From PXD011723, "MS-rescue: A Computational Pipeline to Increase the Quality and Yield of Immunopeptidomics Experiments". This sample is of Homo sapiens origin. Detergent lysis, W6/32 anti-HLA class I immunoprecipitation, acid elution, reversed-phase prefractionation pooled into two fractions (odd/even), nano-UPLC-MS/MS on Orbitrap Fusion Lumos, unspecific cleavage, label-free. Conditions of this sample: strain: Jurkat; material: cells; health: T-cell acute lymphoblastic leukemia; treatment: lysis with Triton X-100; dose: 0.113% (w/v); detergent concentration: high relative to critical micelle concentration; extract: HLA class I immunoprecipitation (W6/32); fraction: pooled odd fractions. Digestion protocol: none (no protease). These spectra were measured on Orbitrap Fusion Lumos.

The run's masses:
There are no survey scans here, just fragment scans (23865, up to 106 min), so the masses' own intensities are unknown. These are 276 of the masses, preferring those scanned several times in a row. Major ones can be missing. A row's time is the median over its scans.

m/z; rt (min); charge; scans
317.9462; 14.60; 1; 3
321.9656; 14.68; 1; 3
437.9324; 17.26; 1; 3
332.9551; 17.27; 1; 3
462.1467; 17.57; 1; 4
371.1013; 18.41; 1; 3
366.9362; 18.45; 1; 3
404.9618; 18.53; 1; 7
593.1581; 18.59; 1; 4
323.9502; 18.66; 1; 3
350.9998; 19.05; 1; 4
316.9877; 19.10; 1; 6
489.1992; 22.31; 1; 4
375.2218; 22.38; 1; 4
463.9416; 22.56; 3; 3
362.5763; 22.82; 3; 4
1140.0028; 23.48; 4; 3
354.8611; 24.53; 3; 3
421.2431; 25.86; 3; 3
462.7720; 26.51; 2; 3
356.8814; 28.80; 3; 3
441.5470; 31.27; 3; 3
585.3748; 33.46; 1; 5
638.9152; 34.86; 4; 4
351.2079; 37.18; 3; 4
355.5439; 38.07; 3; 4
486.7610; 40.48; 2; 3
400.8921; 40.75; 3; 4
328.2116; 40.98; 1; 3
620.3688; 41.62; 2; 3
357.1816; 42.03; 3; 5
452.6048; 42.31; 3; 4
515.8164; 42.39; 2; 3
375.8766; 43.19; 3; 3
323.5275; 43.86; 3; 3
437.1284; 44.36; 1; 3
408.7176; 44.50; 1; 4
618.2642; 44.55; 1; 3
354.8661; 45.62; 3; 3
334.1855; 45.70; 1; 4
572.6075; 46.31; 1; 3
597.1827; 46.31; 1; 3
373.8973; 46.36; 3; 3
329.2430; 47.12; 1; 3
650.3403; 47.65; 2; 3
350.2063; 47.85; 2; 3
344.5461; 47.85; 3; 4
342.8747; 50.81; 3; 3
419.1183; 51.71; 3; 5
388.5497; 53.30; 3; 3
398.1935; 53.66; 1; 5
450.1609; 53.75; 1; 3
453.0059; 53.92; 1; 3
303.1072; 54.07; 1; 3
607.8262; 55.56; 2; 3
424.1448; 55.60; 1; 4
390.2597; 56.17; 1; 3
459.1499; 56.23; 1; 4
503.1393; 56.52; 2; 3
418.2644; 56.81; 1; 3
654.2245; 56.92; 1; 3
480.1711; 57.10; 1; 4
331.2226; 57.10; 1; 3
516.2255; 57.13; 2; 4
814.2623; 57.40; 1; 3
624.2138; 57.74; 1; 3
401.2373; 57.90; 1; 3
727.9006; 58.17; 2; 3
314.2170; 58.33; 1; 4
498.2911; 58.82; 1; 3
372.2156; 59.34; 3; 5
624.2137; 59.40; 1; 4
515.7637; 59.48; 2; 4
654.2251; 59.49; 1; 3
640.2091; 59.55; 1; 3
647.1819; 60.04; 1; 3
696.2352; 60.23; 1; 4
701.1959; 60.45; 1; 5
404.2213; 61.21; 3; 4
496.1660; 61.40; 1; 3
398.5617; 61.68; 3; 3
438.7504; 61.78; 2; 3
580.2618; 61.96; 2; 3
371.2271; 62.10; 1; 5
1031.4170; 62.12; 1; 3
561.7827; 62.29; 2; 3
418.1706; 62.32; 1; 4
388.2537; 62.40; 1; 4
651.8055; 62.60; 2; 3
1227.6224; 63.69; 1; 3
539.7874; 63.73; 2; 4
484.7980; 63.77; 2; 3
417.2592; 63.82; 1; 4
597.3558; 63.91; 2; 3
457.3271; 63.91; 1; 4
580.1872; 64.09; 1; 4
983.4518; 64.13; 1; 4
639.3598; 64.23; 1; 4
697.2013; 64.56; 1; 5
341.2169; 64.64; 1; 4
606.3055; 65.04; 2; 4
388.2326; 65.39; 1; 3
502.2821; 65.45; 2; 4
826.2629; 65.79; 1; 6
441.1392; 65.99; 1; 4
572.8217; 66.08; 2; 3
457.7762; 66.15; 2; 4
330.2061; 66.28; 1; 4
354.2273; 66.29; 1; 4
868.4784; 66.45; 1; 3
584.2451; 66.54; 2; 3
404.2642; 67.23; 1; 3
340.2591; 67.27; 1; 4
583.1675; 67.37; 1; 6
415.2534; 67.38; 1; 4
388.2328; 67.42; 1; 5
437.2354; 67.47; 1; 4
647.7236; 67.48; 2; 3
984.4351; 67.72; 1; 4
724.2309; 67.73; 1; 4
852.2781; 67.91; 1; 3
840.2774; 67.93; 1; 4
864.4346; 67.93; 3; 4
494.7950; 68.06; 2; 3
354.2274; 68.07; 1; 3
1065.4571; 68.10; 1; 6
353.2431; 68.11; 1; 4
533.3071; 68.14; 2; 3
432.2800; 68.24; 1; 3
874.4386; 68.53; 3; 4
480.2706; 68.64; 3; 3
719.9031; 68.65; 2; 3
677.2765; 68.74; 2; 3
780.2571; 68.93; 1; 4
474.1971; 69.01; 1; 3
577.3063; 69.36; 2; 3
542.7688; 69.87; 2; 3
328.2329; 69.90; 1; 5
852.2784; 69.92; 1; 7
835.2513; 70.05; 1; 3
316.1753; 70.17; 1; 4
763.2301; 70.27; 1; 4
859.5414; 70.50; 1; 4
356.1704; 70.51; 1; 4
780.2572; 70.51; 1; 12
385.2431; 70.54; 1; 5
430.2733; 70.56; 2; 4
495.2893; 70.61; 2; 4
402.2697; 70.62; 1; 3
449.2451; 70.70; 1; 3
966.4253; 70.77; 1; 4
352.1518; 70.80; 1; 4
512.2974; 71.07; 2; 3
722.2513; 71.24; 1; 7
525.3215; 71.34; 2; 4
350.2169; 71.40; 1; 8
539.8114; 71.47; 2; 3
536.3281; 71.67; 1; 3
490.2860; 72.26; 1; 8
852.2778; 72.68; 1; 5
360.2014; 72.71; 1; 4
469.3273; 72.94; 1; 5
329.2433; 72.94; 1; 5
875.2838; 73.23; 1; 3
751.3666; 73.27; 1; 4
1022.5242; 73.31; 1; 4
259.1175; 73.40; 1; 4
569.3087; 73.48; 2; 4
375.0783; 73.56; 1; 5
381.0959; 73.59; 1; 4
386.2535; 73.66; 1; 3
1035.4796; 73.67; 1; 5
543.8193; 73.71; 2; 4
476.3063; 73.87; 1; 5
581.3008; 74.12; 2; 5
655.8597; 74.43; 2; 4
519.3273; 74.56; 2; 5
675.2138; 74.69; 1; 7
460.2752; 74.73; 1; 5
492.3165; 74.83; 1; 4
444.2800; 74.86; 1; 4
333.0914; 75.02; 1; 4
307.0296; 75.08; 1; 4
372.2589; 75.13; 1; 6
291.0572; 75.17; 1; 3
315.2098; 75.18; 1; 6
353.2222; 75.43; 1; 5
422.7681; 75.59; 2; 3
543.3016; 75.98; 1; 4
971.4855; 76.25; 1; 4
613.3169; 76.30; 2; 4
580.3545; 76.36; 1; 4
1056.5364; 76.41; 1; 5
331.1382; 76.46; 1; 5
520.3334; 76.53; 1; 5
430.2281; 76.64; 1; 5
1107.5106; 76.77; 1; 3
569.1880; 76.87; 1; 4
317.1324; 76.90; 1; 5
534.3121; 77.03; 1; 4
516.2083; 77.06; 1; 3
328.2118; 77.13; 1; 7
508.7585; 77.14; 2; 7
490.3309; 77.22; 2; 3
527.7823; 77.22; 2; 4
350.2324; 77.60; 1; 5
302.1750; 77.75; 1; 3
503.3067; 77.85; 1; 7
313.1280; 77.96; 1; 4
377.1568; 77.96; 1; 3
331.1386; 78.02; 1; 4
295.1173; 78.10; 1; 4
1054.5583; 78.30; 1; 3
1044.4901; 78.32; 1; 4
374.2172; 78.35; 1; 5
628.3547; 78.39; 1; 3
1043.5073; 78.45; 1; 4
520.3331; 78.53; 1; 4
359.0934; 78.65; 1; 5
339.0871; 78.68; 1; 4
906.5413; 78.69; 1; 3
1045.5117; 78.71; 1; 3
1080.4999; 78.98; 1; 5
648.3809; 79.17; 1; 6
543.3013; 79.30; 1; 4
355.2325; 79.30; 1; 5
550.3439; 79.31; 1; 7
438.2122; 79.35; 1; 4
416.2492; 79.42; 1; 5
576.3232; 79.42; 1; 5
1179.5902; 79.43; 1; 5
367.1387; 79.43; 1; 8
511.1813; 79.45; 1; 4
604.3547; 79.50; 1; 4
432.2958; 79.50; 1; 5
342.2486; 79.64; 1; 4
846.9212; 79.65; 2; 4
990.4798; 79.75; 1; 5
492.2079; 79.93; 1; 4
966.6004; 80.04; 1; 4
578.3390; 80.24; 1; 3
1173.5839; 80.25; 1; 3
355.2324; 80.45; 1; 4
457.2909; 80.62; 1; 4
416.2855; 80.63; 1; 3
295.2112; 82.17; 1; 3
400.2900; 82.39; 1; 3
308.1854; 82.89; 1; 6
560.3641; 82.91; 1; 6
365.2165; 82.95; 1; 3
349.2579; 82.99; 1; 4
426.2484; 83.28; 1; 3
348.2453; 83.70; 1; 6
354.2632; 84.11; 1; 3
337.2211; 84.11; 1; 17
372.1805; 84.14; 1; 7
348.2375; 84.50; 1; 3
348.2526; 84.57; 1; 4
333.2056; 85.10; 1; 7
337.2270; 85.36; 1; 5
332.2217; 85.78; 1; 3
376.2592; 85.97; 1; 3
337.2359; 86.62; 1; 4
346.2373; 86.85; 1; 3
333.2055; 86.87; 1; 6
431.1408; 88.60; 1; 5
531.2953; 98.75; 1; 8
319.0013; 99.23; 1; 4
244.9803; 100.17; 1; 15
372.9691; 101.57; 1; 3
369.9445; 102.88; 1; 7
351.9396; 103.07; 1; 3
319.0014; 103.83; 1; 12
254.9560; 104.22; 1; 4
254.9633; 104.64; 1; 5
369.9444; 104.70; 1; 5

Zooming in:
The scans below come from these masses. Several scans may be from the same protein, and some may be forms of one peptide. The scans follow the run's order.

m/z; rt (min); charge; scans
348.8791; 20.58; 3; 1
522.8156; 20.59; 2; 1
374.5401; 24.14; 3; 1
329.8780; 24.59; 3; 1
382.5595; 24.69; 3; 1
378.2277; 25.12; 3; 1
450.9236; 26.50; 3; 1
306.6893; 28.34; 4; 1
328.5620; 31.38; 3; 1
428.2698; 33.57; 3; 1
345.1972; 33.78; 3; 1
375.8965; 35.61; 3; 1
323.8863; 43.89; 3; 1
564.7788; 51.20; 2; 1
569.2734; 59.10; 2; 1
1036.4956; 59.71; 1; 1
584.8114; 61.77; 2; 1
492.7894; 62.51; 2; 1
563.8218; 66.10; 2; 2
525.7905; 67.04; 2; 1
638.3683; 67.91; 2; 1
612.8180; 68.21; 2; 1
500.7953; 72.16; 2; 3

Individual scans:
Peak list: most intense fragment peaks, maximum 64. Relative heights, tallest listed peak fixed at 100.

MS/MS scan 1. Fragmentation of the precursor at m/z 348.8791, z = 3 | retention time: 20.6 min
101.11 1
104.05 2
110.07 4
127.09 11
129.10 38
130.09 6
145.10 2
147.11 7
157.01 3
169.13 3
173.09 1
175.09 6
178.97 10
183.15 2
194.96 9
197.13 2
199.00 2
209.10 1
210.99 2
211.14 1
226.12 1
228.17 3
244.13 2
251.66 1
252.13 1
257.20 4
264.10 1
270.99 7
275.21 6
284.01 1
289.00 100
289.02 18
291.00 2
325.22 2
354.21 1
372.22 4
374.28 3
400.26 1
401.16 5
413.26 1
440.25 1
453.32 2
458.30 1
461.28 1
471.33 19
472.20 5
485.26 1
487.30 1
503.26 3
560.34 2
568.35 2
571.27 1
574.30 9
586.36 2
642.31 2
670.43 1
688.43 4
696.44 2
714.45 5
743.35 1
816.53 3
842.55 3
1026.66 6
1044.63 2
Sequences that fit:
* AMKKDPVKK (confidence 99%)
Source protein: Heterogeneous nuclear ribonucleoprotein A/B (HNRNPAB, Q99729)
Annotated peaks:
129.10 y1-H2O
471.33 y4
574.30 b5
147.11 y1
130.09 y1-NH3
275.21 y2
175.09 a2
714.45 y6
257.20 y2-H2O
372.22 internal KKD
842.55 y7
503.26 internal MKKD
374.28 y3
1044.63 p
453.32 y4-H2O
586.36 y5
568.35 y5-H2O
325.22 internal PVK
696.44 y6-H2O
104.05 M immonium
487.30 y8²⁺
413.26 y7-NH3²⁺
440.25 internal KDPV
101.11 K immonium

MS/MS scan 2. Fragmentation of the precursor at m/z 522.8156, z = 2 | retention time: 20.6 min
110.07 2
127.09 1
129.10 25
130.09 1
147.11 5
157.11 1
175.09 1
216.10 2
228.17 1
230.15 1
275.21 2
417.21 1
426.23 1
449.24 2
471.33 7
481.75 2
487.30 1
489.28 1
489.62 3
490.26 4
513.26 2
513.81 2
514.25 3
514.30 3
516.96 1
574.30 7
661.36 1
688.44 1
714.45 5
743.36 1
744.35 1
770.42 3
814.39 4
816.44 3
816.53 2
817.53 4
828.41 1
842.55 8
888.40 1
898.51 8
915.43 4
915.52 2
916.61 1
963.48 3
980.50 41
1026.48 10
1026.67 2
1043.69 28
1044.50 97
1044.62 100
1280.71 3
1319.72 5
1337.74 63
The same neutral mass as scan 1, at another charge and at about the same time. Recurring here: that scan's b5, y1, y2, y4, y6, y7 and y8²⁺.
Sequences that fit:
* AMKKDPVKK (confidence 90%)
Source protein: Heterogeneous nuclear ribonucleoprotein A/B (HNRNPAB, Q99729)
Annotated peaks:
1044.62 p
129.10 y1-H2O
842.55 y7
898.51 b8
574.30 b5
471.33 y4
714.45 y6
147.11 y1
514.30 p-NH3²⁺
770.42 b7
275.21 y2
513.81 p-H2O²⁺
175.09 a2
130.09 y1-NH3
487.30 y8²⁺

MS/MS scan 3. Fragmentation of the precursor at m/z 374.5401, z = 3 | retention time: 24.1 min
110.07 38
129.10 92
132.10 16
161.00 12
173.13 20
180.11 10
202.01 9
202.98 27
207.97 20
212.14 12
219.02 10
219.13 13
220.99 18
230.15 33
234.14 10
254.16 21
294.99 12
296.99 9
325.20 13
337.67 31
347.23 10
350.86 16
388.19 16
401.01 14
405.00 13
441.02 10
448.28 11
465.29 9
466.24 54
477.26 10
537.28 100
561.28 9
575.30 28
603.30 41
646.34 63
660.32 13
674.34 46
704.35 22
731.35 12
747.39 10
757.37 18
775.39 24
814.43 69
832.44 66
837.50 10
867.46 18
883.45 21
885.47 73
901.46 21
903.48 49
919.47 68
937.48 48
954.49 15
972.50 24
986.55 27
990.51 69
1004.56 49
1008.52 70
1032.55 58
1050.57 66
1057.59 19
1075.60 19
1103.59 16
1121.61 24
Sequences that fit:
* APRPDHTKSI (confidence 99%)
Source protein: Serine/threonine-protein kinase PAK 2 (PAK2, Q13177)
Annotated peaks:
537.28 b5
885.47 b8-H2O
990.51 b9
1050.57 y9
646.34 a6
1032.55 y9-H2O
466.24 internal PRPD
903.48 b8
674.34 b6
603.30 internal PRPDH
110.07 H immonium
337.67 b6²⁺
1121.61 p
775.39 b7
972.50 b9-H2O
704.35 internal PRPDHT
757.37 b7-H2O
132.10 y1
388.19 b7²⁺
350.86 y9³⁺
325.20 b3
219.13 y2
448.28 y4
477.26 y8²⁺
347.23 y3
747.39 a7

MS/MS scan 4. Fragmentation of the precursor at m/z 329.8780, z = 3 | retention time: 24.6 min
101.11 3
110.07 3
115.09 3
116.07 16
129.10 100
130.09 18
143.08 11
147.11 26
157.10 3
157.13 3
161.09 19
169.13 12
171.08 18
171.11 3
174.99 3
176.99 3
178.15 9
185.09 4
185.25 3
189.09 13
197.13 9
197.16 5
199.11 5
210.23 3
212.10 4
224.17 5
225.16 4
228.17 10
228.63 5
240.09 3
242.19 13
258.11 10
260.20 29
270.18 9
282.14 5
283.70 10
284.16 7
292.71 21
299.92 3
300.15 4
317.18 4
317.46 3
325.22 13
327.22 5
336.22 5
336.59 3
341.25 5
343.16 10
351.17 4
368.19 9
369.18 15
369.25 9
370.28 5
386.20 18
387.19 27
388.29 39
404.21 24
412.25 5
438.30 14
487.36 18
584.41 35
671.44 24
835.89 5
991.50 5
Sequences that fit:
* KSTSPVKLK (confidence 99%)
Source protein: G1/S-specific cyclin-E2 (CCNE2, O96020)
Annotated peaks:
129.10 y1-H2O
388.29 y3
584.41 y5
260.20 y2
387.19 b4-NH3
147.11 y1
671.44 y6
404.21 b4
292.71 y5²⁺
161.09 internal ST-CO
130.09 y1-NH3
386.20 b4-H2O
171.08 internal ST-H2O
487.36 y4
438.30 internal PVKL
242.19 y2-H2O
189.09 internal ST
325.22 internal PVK
169.13 internal PV-CO
228.17 internal VK
197.13 internal PV
284.16 internal SPV
412.25 b8-H2O²⁺
199.11 b2-NH3
370.28 y3-H2O
341.25 internal VKL
336.22 y6²⁺
327.22 y6-H2O²⁺
317.18 b3
300.15 b3-NH3
185.09 internal SP
101.11 a1
157.10 internal SP-CO

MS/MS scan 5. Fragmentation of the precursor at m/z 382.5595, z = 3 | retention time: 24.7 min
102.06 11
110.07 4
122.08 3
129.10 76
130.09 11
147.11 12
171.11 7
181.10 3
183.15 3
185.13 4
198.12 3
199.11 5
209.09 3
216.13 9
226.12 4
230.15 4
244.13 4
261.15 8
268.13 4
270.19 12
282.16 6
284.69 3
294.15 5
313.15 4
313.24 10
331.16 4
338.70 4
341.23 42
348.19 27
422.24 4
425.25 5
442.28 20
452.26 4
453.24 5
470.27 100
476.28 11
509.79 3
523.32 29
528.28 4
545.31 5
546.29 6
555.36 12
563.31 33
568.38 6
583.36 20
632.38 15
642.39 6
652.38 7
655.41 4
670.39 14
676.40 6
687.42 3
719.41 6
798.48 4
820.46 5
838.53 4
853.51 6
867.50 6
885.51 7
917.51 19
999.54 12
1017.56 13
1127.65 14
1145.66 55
Sequences that fit:
* RLAELSKSNK (confidence 99%)
Source protein: Mitochondrial import inner membrane translocase subunit TIM50 (TIMM50, Q3ZCQ8)
Annotated peaks:
470.27 b4
129.10 y1-H2O
1145.66 p
341.23 b3
563.31 y5
348.19 y3
583.36 b5
442.28 a4
670.39 b6
147.11 y1
555.36 a5
270.19 b2
130.09 y1-NH3
102.06 E immonium
476.28 y4
313.24 a3
216.13 internal SK
261.15 y2
652.38 b6-H2O
885.51 b8
546.29 y5-NH3
867.50 b8-H2O
282.16 y5²⁺
676.40 y6
642.39 a6
453.24 b4-NH3
545.31 y5-H2O
331.16 y3-NH3
338.70 y6²⁺
798.48 b7
452.26 b4-H2O
185.13 internal LA
244.13 y2-NH3
198.12 internal SK-H2O
Likely co-fragmented peptide: KTPTSPLKM(ox)K, charge 3, m/z 382.89; its peaks: b2 230.15, y2 294.15, y3 422.24, y5 632.38, y6 719.41, y7 820.46, b8 853.51, y8 917.51

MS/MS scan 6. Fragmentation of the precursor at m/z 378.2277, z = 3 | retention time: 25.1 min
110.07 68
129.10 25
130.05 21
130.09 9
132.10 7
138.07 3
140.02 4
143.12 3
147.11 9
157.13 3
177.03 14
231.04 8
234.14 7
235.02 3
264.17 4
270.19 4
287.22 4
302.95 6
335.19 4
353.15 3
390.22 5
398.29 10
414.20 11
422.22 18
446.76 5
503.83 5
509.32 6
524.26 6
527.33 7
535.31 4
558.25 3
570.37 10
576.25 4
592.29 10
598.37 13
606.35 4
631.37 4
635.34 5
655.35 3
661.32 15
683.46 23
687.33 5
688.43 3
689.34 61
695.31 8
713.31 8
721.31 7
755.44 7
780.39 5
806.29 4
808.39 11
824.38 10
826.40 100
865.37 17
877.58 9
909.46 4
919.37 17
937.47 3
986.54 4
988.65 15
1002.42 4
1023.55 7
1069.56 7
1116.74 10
Sequences that fit:
* RLKEAISTSK (confidence 90%)
Source protein: Synaptosomal-associated protein 29 (SNAP29, O95721)
Annotated peaks:
129.10 y1-H2O
422.22 y4
598.37 b5
570.37 a5
398.29 b3
147.11 y1
130.09 y1-NH3
527.33 b4
234.14 y2
509.32 b4-H2O
264.17 b4²⁺
335.19 y3
270.19 b2
606.35 y6
535.31 y5

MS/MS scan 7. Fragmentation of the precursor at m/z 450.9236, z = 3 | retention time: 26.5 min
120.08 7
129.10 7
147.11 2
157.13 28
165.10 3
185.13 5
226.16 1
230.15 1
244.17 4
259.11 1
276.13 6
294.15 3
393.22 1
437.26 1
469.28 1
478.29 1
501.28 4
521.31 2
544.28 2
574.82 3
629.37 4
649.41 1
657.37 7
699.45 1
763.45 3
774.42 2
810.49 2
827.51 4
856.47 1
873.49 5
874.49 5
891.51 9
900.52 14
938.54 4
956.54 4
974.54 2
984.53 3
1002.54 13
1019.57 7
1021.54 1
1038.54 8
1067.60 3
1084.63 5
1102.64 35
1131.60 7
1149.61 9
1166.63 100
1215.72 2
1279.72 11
Sequences that fit:
* AIFQQNKKVM(ox)K (confidence 99%)
Source protein: Zinc finger BED domain-containing protein 4 (ZBED4, O75132)
Annotated peaks:
1166.63 y9
1102.64 y9-CH4SO
157.13 a2
1002.54 y8-NH3
1279.72 y10
891.51 y7
1149.61 y9-NH3
1019.57 y8
120.08 F immonium
129.10 y1-H2O
276.13 internal FQ
874.49 y7-NH3
185.13 b2
827.51 y7-CH4SO
763.45 y6
294.15 y2
1215.72 y10-CH4SO
521.31 y4
147.11 y1
393.22 y3
230.15 y2-CH4SO
649.41 y5
699.45 y6-CH4SO

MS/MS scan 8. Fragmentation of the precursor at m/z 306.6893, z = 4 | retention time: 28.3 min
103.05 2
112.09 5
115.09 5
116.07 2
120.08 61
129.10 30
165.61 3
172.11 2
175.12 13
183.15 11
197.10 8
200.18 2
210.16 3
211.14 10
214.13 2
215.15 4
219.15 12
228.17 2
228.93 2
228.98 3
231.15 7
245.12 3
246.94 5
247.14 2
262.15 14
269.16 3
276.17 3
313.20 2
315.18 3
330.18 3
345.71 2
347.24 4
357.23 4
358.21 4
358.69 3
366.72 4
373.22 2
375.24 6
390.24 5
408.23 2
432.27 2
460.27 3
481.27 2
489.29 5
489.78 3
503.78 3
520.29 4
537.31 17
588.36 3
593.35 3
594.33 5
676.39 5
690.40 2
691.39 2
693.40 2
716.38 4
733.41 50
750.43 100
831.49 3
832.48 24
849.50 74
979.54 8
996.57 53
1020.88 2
Sequences that fit:
* KVFVGRFKSR (confidence 99%)
Source protein: Polyadenylate-binding protein 1 (PABPC1, P11940) (or a close relative)
Annotated peaks:
750.43 y6
849.50 y7
120.08 F immonium
996.57 y8
733.41 y6-NH3
832.48 y7-NH3
537.31 y4
262.15 y2
175.12 y1
219.15 internal VF-CO
211.14 b2-NH3
979.54 y8-NH3
375.24 b3
489.29 internal GRFK
112.09 R-NH3 immonium
390.24 y3
676.39 y5-NH3
357.23 b3-H2O
366.72 y6-H2O²⁺
358.21 b3-NH3
347.24 a3
520.29 y4-NH3
489.78 y8-H2O²⁺
460.27 internal FVGR
210.16 b2-H2O
831.49 y7-H2O
269.16 y4²⁺
276.17 internal FK
245.12 y2-NH3
228.17 b2
313.20 internal VGR
432.27 internal RFK
214.13 internal GR
373.22 y3-NH3
200.18 a2
247.14 internal VF

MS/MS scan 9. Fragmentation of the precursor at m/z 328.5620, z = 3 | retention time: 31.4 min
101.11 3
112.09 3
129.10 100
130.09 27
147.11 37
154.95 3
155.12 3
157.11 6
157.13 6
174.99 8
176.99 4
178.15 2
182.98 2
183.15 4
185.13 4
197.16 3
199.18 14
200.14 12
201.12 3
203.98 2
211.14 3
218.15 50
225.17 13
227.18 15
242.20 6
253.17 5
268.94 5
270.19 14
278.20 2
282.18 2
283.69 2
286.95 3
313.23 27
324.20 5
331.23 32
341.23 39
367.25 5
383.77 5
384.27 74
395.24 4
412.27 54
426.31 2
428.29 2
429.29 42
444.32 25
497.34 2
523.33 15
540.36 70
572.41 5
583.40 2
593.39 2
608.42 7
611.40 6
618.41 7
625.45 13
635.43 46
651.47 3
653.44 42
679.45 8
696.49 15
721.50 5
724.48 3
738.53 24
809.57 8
Sequences that fit:
* RLAAKLLAK (confidence 99%)
Source protein: N-acetylgalactosamine kinase (GALK2, Q01415)
Annotated peaks:
129.10 y1-H2O
384.27 a4
540.36 b5
412.27 b4
218.15 y2
635.43 b6-H2O
653.44 b6
341.23 b3
147.11 y1
331.23 y3
130.09 y1-NH3
313.23 a3
444.32 y4
523.33 b5-NH3
227.18 internal LL
199.18 internal LL-CO
270.19 b2
625.45 a6
200.14 y2-H2O
157.13 internal LA-CO
242.20 a2
383.77 b7²⁺
253.17 b2-NH3
324.20 b3-NH3
572.41 y5
185.13 internal LA
395.24 b4-NH3
201.12 y2-NH3
101.11 K immonium
112.09 R-NH3 immonium
278.20 y5-NH3²⁺
426.31 y4-H2O

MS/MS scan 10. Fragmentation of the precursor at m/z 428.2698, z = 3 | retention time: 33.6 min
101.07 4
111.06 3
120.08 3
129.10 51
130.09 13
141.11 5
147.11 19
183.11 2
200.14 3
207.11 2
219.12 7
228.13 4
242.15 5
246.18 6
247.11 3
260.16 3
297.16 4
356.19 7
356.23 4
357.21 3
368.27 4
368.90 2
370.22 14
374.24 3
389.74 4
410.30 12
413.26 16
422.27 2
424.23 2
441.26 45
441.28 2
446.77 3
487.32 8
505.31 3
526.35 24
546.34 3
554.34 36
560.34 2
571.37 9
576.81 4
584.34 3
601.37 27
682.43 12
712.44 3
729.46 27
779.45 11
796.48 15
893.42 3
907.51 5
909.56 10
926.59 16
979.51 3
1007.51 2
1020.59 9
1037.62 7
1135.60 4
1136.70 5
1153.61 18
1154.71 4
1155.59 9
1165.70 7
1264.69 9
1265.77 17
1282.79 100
Sequences that fit:
* RVNALKNLQVK (confidence 99%)
Source protein: Nucleosome assembly protein 1-like 1 (NAP1L1, P55209)
Annotated peaks:
1282.79 p
129.10 y1-H2O
441.26 b4
554.34 b5
729.46 y6
601.37 y5
526.35 a5
147.11 y1
413.26 y7-NH3²⁺
796.48 b7
370.22 b3
130.09 y1-NH3
682.43 b6
779.45 b7-NH3
909.56 b8
1020.59 b9-NH3
487.32 y4
1037.62 b9
356.19 internal NLQ
246.18 y2
242.15 internal LQ
101.07 Q immonium
228.13 internal NL
389.74 b7-H2O²⁺
356.23 y3-H2O
374.24 y3
357.21 y3-NH3
120.08 b2-NH3²⁺
200.14 internal NL-CO
584.34 y5-NH3
712.44 y6-NH3
446.77 b8-NH3²⁺
560.34 b10-NH3²⁺
424.23 b4-NH3
422.27 p-H2O³⁺

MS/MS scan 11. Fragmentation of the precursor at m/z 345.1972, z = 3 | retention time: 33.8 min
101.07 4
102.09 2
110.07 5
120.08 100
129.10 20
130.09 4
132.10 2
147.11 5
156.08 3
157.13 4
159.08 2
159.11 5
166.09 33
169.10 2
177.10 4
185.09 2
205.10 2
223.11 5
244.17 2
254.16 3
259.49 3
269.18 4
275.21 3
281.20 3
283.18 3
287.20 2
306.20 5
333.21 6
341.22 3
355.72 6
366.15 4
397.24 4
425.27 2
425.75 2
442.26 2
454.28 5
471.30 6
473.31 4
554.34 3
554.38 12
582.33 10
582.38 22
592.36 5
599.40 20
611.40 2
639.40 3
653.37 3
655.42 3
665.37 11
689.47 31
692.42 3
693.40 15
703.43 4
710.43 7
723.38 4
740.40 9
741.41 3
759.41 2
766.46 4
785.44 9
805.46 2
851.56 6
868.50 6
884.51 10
Sequences that fit:
* KPRSLQTGF (confidence 99%)
Source protein: RNA-binding protein 38 (RBM38, Q9H0Z9)
Annotated peaks:
120.08 F immonium
166.09 y1
582.38 b5
693.40 b6-NH3
554.38 a5
710.43 b6
355.72 b6²⁺
868.50 b8
223.11 y2
454.28 internal PRSL
101.07 Q immonium
397.24 b7-H2O²⁺
254.16 internal PR
692.42 b6-H2O
283.18 b5-NH3²⁺
425.75 b8-H2O²⁺
159.08 internal TG

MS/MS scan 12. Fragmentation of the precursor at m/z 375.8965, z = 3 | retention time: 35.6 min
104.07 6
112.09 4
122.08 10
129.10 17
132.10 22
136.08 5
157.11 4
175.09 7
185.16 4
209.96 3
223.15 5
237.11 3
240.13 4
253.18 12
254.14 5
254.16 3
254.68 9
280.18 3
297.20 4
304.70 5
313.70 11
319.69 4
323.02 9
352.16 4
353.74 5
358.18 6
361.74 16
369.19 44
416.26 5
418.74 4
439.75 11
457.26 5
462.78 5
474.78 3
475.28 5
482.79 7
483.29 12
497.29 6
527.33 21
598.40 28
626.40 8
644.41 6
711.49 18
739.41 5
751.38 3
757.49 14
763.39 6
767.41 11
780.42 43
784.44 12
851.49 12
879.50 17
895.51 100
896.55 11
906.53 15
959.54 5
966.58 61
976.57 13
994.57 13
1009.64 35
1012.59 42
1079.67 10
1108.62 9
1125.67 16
Sequences that fit:
* RPDLREKVI (confidence 99%)
Source protein: 26S proteasome non-ATPase regulatory subunit 6 (PSMD6, Q15008)
Annotated peaks:
895.51 b7
966.58 a8
369.19 b3
132.10 y1
527.33 internal LREK
1125.67 p
757.49 y6
994.57 b8
976.57 b8-H2O
439.75 b7-NH3²⁺
767.41 b6
313.70 y5-H2O²⁺
626.40 y5-H2O
644.41 y5
739.41 internal PDLREK
319.69 b5²⁺
352.16 b3-NH3
112.09 R-NH3 immonium
254.16 b2

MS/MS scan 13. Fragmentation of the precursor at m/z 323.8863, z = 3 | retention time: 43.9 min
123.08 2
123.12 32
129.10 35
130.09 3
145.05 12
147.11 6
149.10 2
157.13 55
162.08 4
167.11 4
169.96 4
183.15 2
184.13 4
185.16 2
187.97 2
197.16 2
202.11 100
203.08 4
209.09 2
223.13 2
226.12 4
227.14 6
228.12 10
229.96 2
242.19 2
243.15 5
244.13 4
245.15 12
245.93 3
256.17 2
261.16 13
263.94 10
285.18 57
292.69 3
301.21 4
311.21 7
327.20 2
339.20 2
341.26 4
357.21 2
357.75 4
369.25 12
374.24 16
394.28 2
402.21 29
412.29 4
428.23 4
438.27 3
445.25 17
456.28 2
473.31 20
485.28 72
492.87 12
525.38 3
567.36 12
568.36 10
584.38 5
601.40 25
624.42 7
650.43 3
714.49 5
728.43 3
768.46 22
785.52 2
Sequences that fit:
* ALAIKVLNK (confidence 99%)
Source protein: Proteasome subunit alpha type-4 (PSMA4, P25789)
Annotated peaks:
157.13 a2
129.10 y1-H2O
601.40 y5
473.31 y4
374.24 y3
261.16 y2
369.25 b4
147.11 y1
714.49 y6
584.38 y5-NH3
412.29 internal AIKV
341.26 a4
301.21 y5²⁺
244.13 y2-NH3
357.75 y6²⁺
130.09 y1-NH3
292.69 y5-NH3²⁺
785.52 y7
357.21 y3-NH3
456.28 y4-NH3
256.17 b3
327.20 internal VLN

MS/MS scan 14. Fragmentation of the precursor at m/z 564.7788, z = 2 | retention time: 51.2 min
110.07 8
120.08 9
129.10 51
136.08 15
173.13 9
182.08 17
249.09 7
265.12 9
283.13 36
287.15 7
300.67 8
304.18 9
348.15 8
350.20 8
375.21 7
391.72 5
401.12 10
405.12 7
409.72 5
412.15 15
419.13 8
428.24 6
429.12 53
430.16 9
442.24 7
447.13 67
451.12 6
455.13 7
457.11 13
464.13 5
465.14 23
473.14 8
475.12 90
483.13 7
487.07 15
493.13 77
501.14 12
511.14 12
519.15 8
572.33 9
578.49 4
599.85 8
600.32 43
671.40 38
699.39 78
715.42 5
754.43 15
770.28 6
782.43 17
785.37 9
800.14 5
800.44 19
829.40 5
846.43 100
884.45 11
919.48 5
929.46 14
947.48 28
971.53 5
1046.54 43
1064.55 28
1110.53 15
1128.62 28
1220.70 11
Sequences that fit:
* FRAPQVM(ox)TY (confidence 99%)
Source protein: Cilia- and flagella-associated protein 263 (CFAP263, Q9H0I3)
Annotated peaks:
846.43 b7
699.39 b6
600.32 b5
671.40 a6
283.13 y2
947.48 b8
782.43 b7-CH4SO
182.08 y1
412.15 y3-H2O
136.08 Y immonium
929.46 b8-H2O
572.33 a5
265.12 y2-H2O
430.16 y3
120.08 F immonium
304.18 b2
350.20 b6²⁺
300.67 b5²⁺
287.15 b2-NH3
375.21 b3
829.40 b7-NH3
919.48 a8

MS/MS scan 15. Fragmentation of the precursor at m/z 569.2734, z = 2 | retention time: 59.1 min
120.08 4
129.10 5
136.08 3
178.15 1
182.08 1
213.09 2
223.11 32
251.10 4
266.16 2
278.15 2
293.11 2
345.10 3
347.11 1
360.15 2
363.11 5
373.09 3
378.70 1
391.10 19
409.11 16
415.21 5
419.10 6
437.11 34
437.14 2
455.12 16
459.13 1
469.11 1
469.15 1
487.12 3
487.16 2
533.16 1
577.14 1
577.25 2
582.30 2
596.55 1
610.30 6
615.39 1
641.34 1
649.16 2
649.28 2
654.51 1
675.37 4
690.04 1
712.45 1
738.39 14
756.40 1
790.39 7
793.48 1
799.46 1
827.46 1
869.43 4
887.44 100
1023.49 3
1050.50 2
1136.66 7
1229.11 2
Sequences that fit:
* SYPDFLHKM (confidence 99%)
Source protein: Zinc finger protein 644 (ZNF644, Q9H582)
Annotated peaks:
887.44 y7
223.11 a2
738.39 internal PDFLHK
790.39 y6
610.30 internal PDFLH
415.21 y3
675.37 y5
120.08 F immonium
869.43 y7-H2O
251.10 b2
136.08 Y immonium
213.09 internal PD
1050.50 y8
278.15 y2
360.15 internal PDF
266.16 internal HK

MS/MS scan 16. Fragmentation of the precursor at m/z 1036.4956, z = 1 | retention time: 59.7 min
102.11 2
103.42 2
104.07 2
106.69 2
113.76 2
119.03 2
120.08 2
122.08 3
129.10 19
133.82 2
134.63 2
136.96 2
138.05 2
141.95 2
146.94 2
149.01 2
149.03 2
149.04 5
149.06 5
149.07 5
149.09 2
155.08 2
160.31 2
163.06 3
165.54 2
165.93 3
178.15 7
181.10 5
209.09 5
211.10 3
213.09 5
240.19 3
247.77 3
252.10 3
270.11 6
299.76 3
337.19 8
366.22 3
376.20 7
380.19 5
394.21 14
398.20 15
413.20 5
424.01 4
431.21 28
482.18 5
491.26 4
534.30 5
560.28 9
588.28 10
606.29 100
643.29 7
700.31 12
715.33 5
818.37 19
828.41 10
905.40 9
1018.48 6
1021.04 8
Sequences that fit:
* (pyro)-QPKGPDPDSL (confidence 99%)
Source protein: DISP complex protein LRCH3 (LRCH3, Q96II8)
Annotated peaks:
606.29 b6
431.21 y4
818.37 b8
398.20 internal KGPD
394.21 b4
700.31 y7
828.41 y8
588.28 b6-H2O
905.40 b9
337.19 b3
643.29 y6
1018.48 p-H2O
270.11 internal GPD
213.09 internal PD
413.20 y4-H2O
181.10 a2
209.09 b2
491.26 b5
366.22 a4
155.08 internal GP

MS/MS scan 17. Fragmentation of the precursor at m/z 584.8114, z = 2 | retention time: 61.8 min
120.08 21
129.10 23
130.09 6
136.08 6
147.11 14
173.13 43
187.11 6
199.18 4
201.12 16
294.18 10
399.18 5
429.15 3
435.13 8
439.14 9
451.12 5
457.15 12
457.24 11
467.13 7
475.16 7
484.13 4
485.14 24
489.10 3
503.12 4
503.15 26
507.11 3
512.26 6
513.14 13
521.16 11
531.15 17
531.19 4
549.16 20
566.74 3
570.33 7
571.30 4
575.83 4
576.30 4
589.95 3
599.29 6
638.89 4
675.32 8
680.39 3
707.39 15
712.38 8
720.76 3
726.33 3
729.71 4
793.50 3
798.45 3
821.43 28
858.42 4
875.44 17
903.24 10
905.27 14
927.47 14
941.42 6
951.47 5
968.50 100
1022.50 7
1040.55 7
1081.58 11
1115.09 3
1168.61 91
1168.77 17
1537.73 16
Sequences that fit:
* SLFNHIYFK (confidence 99%)
Source protein: V-type proton ATPase 116 kDa subunit a 1 (ATP6V0A1, Q93050)
Annotated peaks:
968.50 y7
1168.61 p
173.13 a2
821.43 y6
129.10 y1-H2O
120.08 F immonium
875.44 b7
201.12 b2
707.39 y5
147.11 y1
1081.58 y8
457.24 y3
294.18 y2
712.38 b6
570.33 y4
1022.50 b8
512.26 internal LFNH
136.08 Y immonium
599.29 b5
130.09 y1-NH3
399.18 internal FNH
951.47 y7-NH3
571.30 a5
576.30 p-NH3²⁺
858.42 b7-NH3

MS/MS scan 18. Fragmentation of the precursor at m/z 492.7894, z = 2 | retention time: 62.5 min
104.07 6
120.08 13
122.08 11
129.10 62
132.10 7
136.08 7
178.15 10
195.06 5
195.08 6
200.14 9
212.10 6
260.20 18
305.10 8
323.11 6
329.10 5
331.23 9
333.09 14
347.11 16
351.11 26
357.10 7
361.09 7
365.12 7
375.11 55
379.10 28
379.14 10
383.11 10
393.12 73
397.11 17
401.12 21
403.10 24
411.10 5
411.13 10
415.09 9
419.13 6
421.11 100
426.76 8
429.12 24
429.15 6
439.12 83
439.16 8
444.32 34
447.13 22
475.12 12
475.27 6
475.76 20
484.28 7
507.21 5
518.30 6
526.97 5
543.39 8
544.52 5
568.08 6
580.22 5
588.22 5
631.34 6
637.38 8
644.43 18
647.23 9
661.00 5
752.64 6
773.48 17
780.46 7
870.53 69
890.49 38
Sequences that fit:
* NPETVLAKL (confidence 99%)
Source protein: Exocyst complex component 5 (EXOC5, O00471)
Annotated peaks:
870.53 y8
444.32 y4
260.20 y2
644.43 y6
773.48 y7
331.23 y3
543.39 y5
426.76 y8-H2O²⁺
484.28 p-NH3²⁺
132.10 y1
212.10 b2
195.08 b2-NH3

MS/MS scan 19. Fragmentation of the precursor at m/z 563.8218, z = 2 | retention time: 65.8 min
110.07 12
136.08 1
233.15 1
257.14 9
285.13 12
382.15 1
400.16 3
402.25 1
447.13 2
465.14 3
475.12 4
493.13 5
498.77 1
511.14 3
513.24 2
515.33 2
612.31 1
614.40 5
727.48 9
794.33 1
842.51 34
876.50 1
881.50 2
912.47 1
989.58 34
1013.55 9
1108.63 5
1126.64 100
Sequences that fit:
* HFDIVIRNL (confidence 99%)
Source protein: Pseudouridylate synthase PUS7L (PUS7L, Q9H0K6)
Annotated peaks:
1126.64 p
842.51 y7
989.58 y8
285.13 b2
110.07 H immonium
257.14 a2
727.48 y6
614.40 y5
400.16 b3
513.24 b4
515.33 y4
881.50 b7
612.31 b5
382.15 b3-H2O
402.25 y3

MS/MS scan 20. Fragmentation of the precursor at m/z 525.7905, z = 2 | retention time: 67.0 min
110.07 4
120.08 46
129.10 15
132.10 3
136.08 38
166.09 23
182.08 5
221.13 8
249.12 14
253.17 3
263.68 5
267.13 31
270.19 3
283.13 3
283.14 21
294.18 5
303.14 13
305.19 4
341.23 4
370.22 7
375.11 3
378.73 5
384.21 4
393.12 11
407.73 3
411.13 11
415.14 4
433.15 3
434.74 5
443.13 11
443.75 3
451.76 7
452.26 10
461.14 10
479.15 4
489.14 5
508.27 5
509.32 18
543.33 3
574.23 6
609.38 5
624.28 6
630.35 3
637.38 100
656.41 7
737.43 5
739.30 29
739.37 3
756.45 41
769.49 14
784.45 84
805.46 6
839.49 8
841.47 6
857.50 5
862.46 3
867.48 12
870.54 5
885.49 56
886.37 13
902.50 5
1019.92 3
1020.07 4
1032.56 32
Sequences that fit:
* LRAPAQFTF (confidence 99%)
Source protein: Cytoplasmic dynein 2 intermediate chain 2 (DYNC2I2, Q96EX3)
Annotated peaks:
637.38 b6
784.45 b7
885.49 b8
120.08 F immonium
756.45 a7
267.13 y2
166.09 y1
509.32 b5
249.12 y2-H2O
867.48 b8-H2O
609.38 a6
434.74 b8-NH3²⁺
857.50 a8
384.21 b7-NH3²⁺
341.23 b3
253.17 b2-NH3
270.19 b2

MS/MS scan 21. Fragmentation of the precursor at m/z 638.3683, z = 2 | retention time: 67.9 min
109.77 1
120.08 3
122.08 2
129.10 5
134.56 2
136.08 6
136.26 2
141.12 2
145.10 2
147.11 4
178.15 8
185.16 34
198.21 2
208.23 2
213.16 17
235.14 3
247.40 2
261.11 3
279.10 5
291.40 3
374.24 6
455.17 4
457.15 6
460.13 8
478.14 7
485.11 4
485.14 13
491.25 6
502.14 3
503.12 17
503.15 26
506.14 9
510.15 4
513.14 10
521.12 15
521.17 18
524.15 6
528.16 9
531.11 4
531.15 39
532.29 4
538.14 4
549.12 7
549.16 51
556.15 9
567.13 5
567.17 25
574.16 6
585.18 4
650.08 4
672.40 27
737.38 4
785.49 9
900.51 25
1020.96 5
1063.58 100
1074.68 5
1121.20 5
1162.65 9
Sequences that fit:
* IVYDIAQVNLK (confidence 99%)
Source protein: Poly [ADP-ribose] polymerase 1 (PARP1, P09874)
Annotated peaks:
1063.58 y9
185.16 a2
672.40 y6
900.51 y8
213.16 b2
785.49 y7
1162.65 y10
136.08 Y immonium
491.25 b4
374.24 y3
129.10 y1-H2O
532.29 y9²⁺
147.11 y1

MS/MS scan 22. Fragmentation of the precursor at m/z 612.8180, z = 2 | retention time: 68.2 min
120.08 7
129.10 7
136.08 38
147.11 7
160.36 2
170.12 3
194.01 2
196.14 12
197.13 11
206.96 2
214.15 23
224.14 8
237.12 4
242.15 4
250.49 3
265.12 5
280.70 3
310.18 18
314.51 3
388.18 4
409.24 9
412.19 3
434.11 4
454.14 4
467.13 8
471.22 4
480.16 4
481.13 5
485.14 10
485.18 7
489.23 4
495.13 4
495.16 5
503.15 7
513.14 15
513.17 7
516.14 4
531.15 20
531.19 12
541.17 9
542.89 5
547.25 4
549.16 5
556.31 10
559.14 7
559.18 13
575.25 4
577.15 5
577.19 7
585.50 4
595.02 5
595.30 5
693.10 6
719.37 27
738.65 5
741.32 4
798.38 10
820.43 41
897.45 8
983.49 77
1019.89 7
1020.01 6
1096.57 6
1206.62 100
Sequences that fit:
* QIYTYFVYK (confidence 99%)
Source protein: Translocation protein SEC63 homolog (SEC63, Q9UGP8)
Annotated peaks:
983.49 y7
820.43 y6
136.08 Y immonium
719.37 y5
214.15 a2
310.18 y2
798.38 b6-H2O
556.31 y4
409.24 y3
224.14 b2-H2O
897.45 b7-H2O
147.11 y1
120.08 F immonium
129.10 y1-H2O
1096.57 y8
265.12 internal YT
489.23 b4-NH3
242.15 b2
575.25 internal YTYF
237.12 internal YT-CO
388.18 b3-NH3
412.19 internal TYF

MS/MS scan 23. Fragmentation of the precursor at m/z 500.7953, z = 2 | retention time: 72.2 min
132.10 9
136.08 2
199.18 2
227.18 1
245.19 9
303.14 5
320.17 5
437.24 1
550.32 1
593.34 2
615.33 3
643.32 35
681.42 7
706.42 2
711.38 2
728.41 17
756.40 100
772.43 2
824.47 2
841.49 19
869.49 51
Sequences that fit:
* YRPPELLL (confidence 99%)
Source protein: Cyclin-dependent kinase 9 (CDK9, P50750) (or a close relative)
Annotated peaks:
756.40 b6
869.49 b7
643.32 b5
841.49 a7
728.41 a6
132.10 y1
245.19 y2
681.42 y6
303.14 b2-NH3
320.17 b2
615.33 a5
136.08 Y immonium
227.18 y2-H2O
437.24 internal PPEL
550.32 internal PPELL

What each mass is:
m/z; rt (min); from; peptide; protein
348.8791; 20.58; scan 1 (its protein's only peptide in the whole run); AMKKDPVKK; HNRNPAB (rests on one peptide)
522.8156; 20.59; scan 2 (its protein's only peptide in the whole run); AMKKDPVKK; HNRNPAB (rests on one peptide)
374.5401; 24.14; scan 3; APRPDHTKSI; PAK2
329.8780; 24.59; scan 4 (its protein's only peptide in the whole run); KSTSPVKLK; CCNE2 (rests on one peptide)
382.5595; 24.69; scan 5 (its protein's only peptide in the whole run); RLAELSKSNK; TIMM50 (rests on one peptide)
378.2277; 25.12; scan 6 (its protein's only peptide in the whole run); RLKEAISTSK; SNAP29 (rests on one peptide)
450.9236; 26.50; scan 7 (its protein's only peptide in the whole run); AIFQQNKKVM(ox)K; ZBED4 (rests on one peptide)
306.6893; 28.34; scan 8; KVFVGRFKSR; PABPC1 (or a close relative)
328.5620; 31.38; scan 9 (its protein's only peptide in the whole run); RLAAKLLAK; GALK2 (rests on one peptide)
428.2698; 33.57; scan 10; RVNALKNLQVK; NAP1L1
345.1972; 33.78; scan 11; KPRSLQTGF; RBM38
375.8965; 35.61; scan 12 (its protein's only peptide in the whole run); RPDLREKVI; PSMD6 (rests on one peptide)
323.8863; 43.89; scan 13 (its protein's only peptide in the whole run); ALAIKVLNK; PSMA4 (rests on one peptide)
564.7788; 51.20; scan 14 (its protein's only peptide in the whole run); FRAPQVM(ox)TY; CFAP263 (rests on one peptide)
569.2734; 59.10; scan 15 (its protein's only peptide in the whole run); SYPDFLHKM; ZNF644 (rests on one peptide)
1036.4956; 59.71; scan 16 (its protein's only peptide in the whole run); (pyro)-QPKGPDPDSL; LRCH3 (rests on one peptide)
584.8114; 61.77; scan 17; SLFNHIYFK; ATP6V0A1
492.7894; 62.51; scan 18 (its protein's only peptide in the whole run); NPETVLAKL; EXOC5 (rests on one peptide)
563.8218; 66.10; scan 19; HFDIVIRNL; PUS7L
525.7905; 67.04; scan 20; LRAPAQFTF; DYNC2I2
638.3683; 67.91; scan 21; IVYDIAQVNLK; PARP1
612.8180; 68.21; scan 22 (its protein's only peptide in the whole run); QIYTYFVYK; SEC63 (rests on one peptide)
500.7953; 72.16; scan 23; YRPPELLL; CDK9 (or a close relative)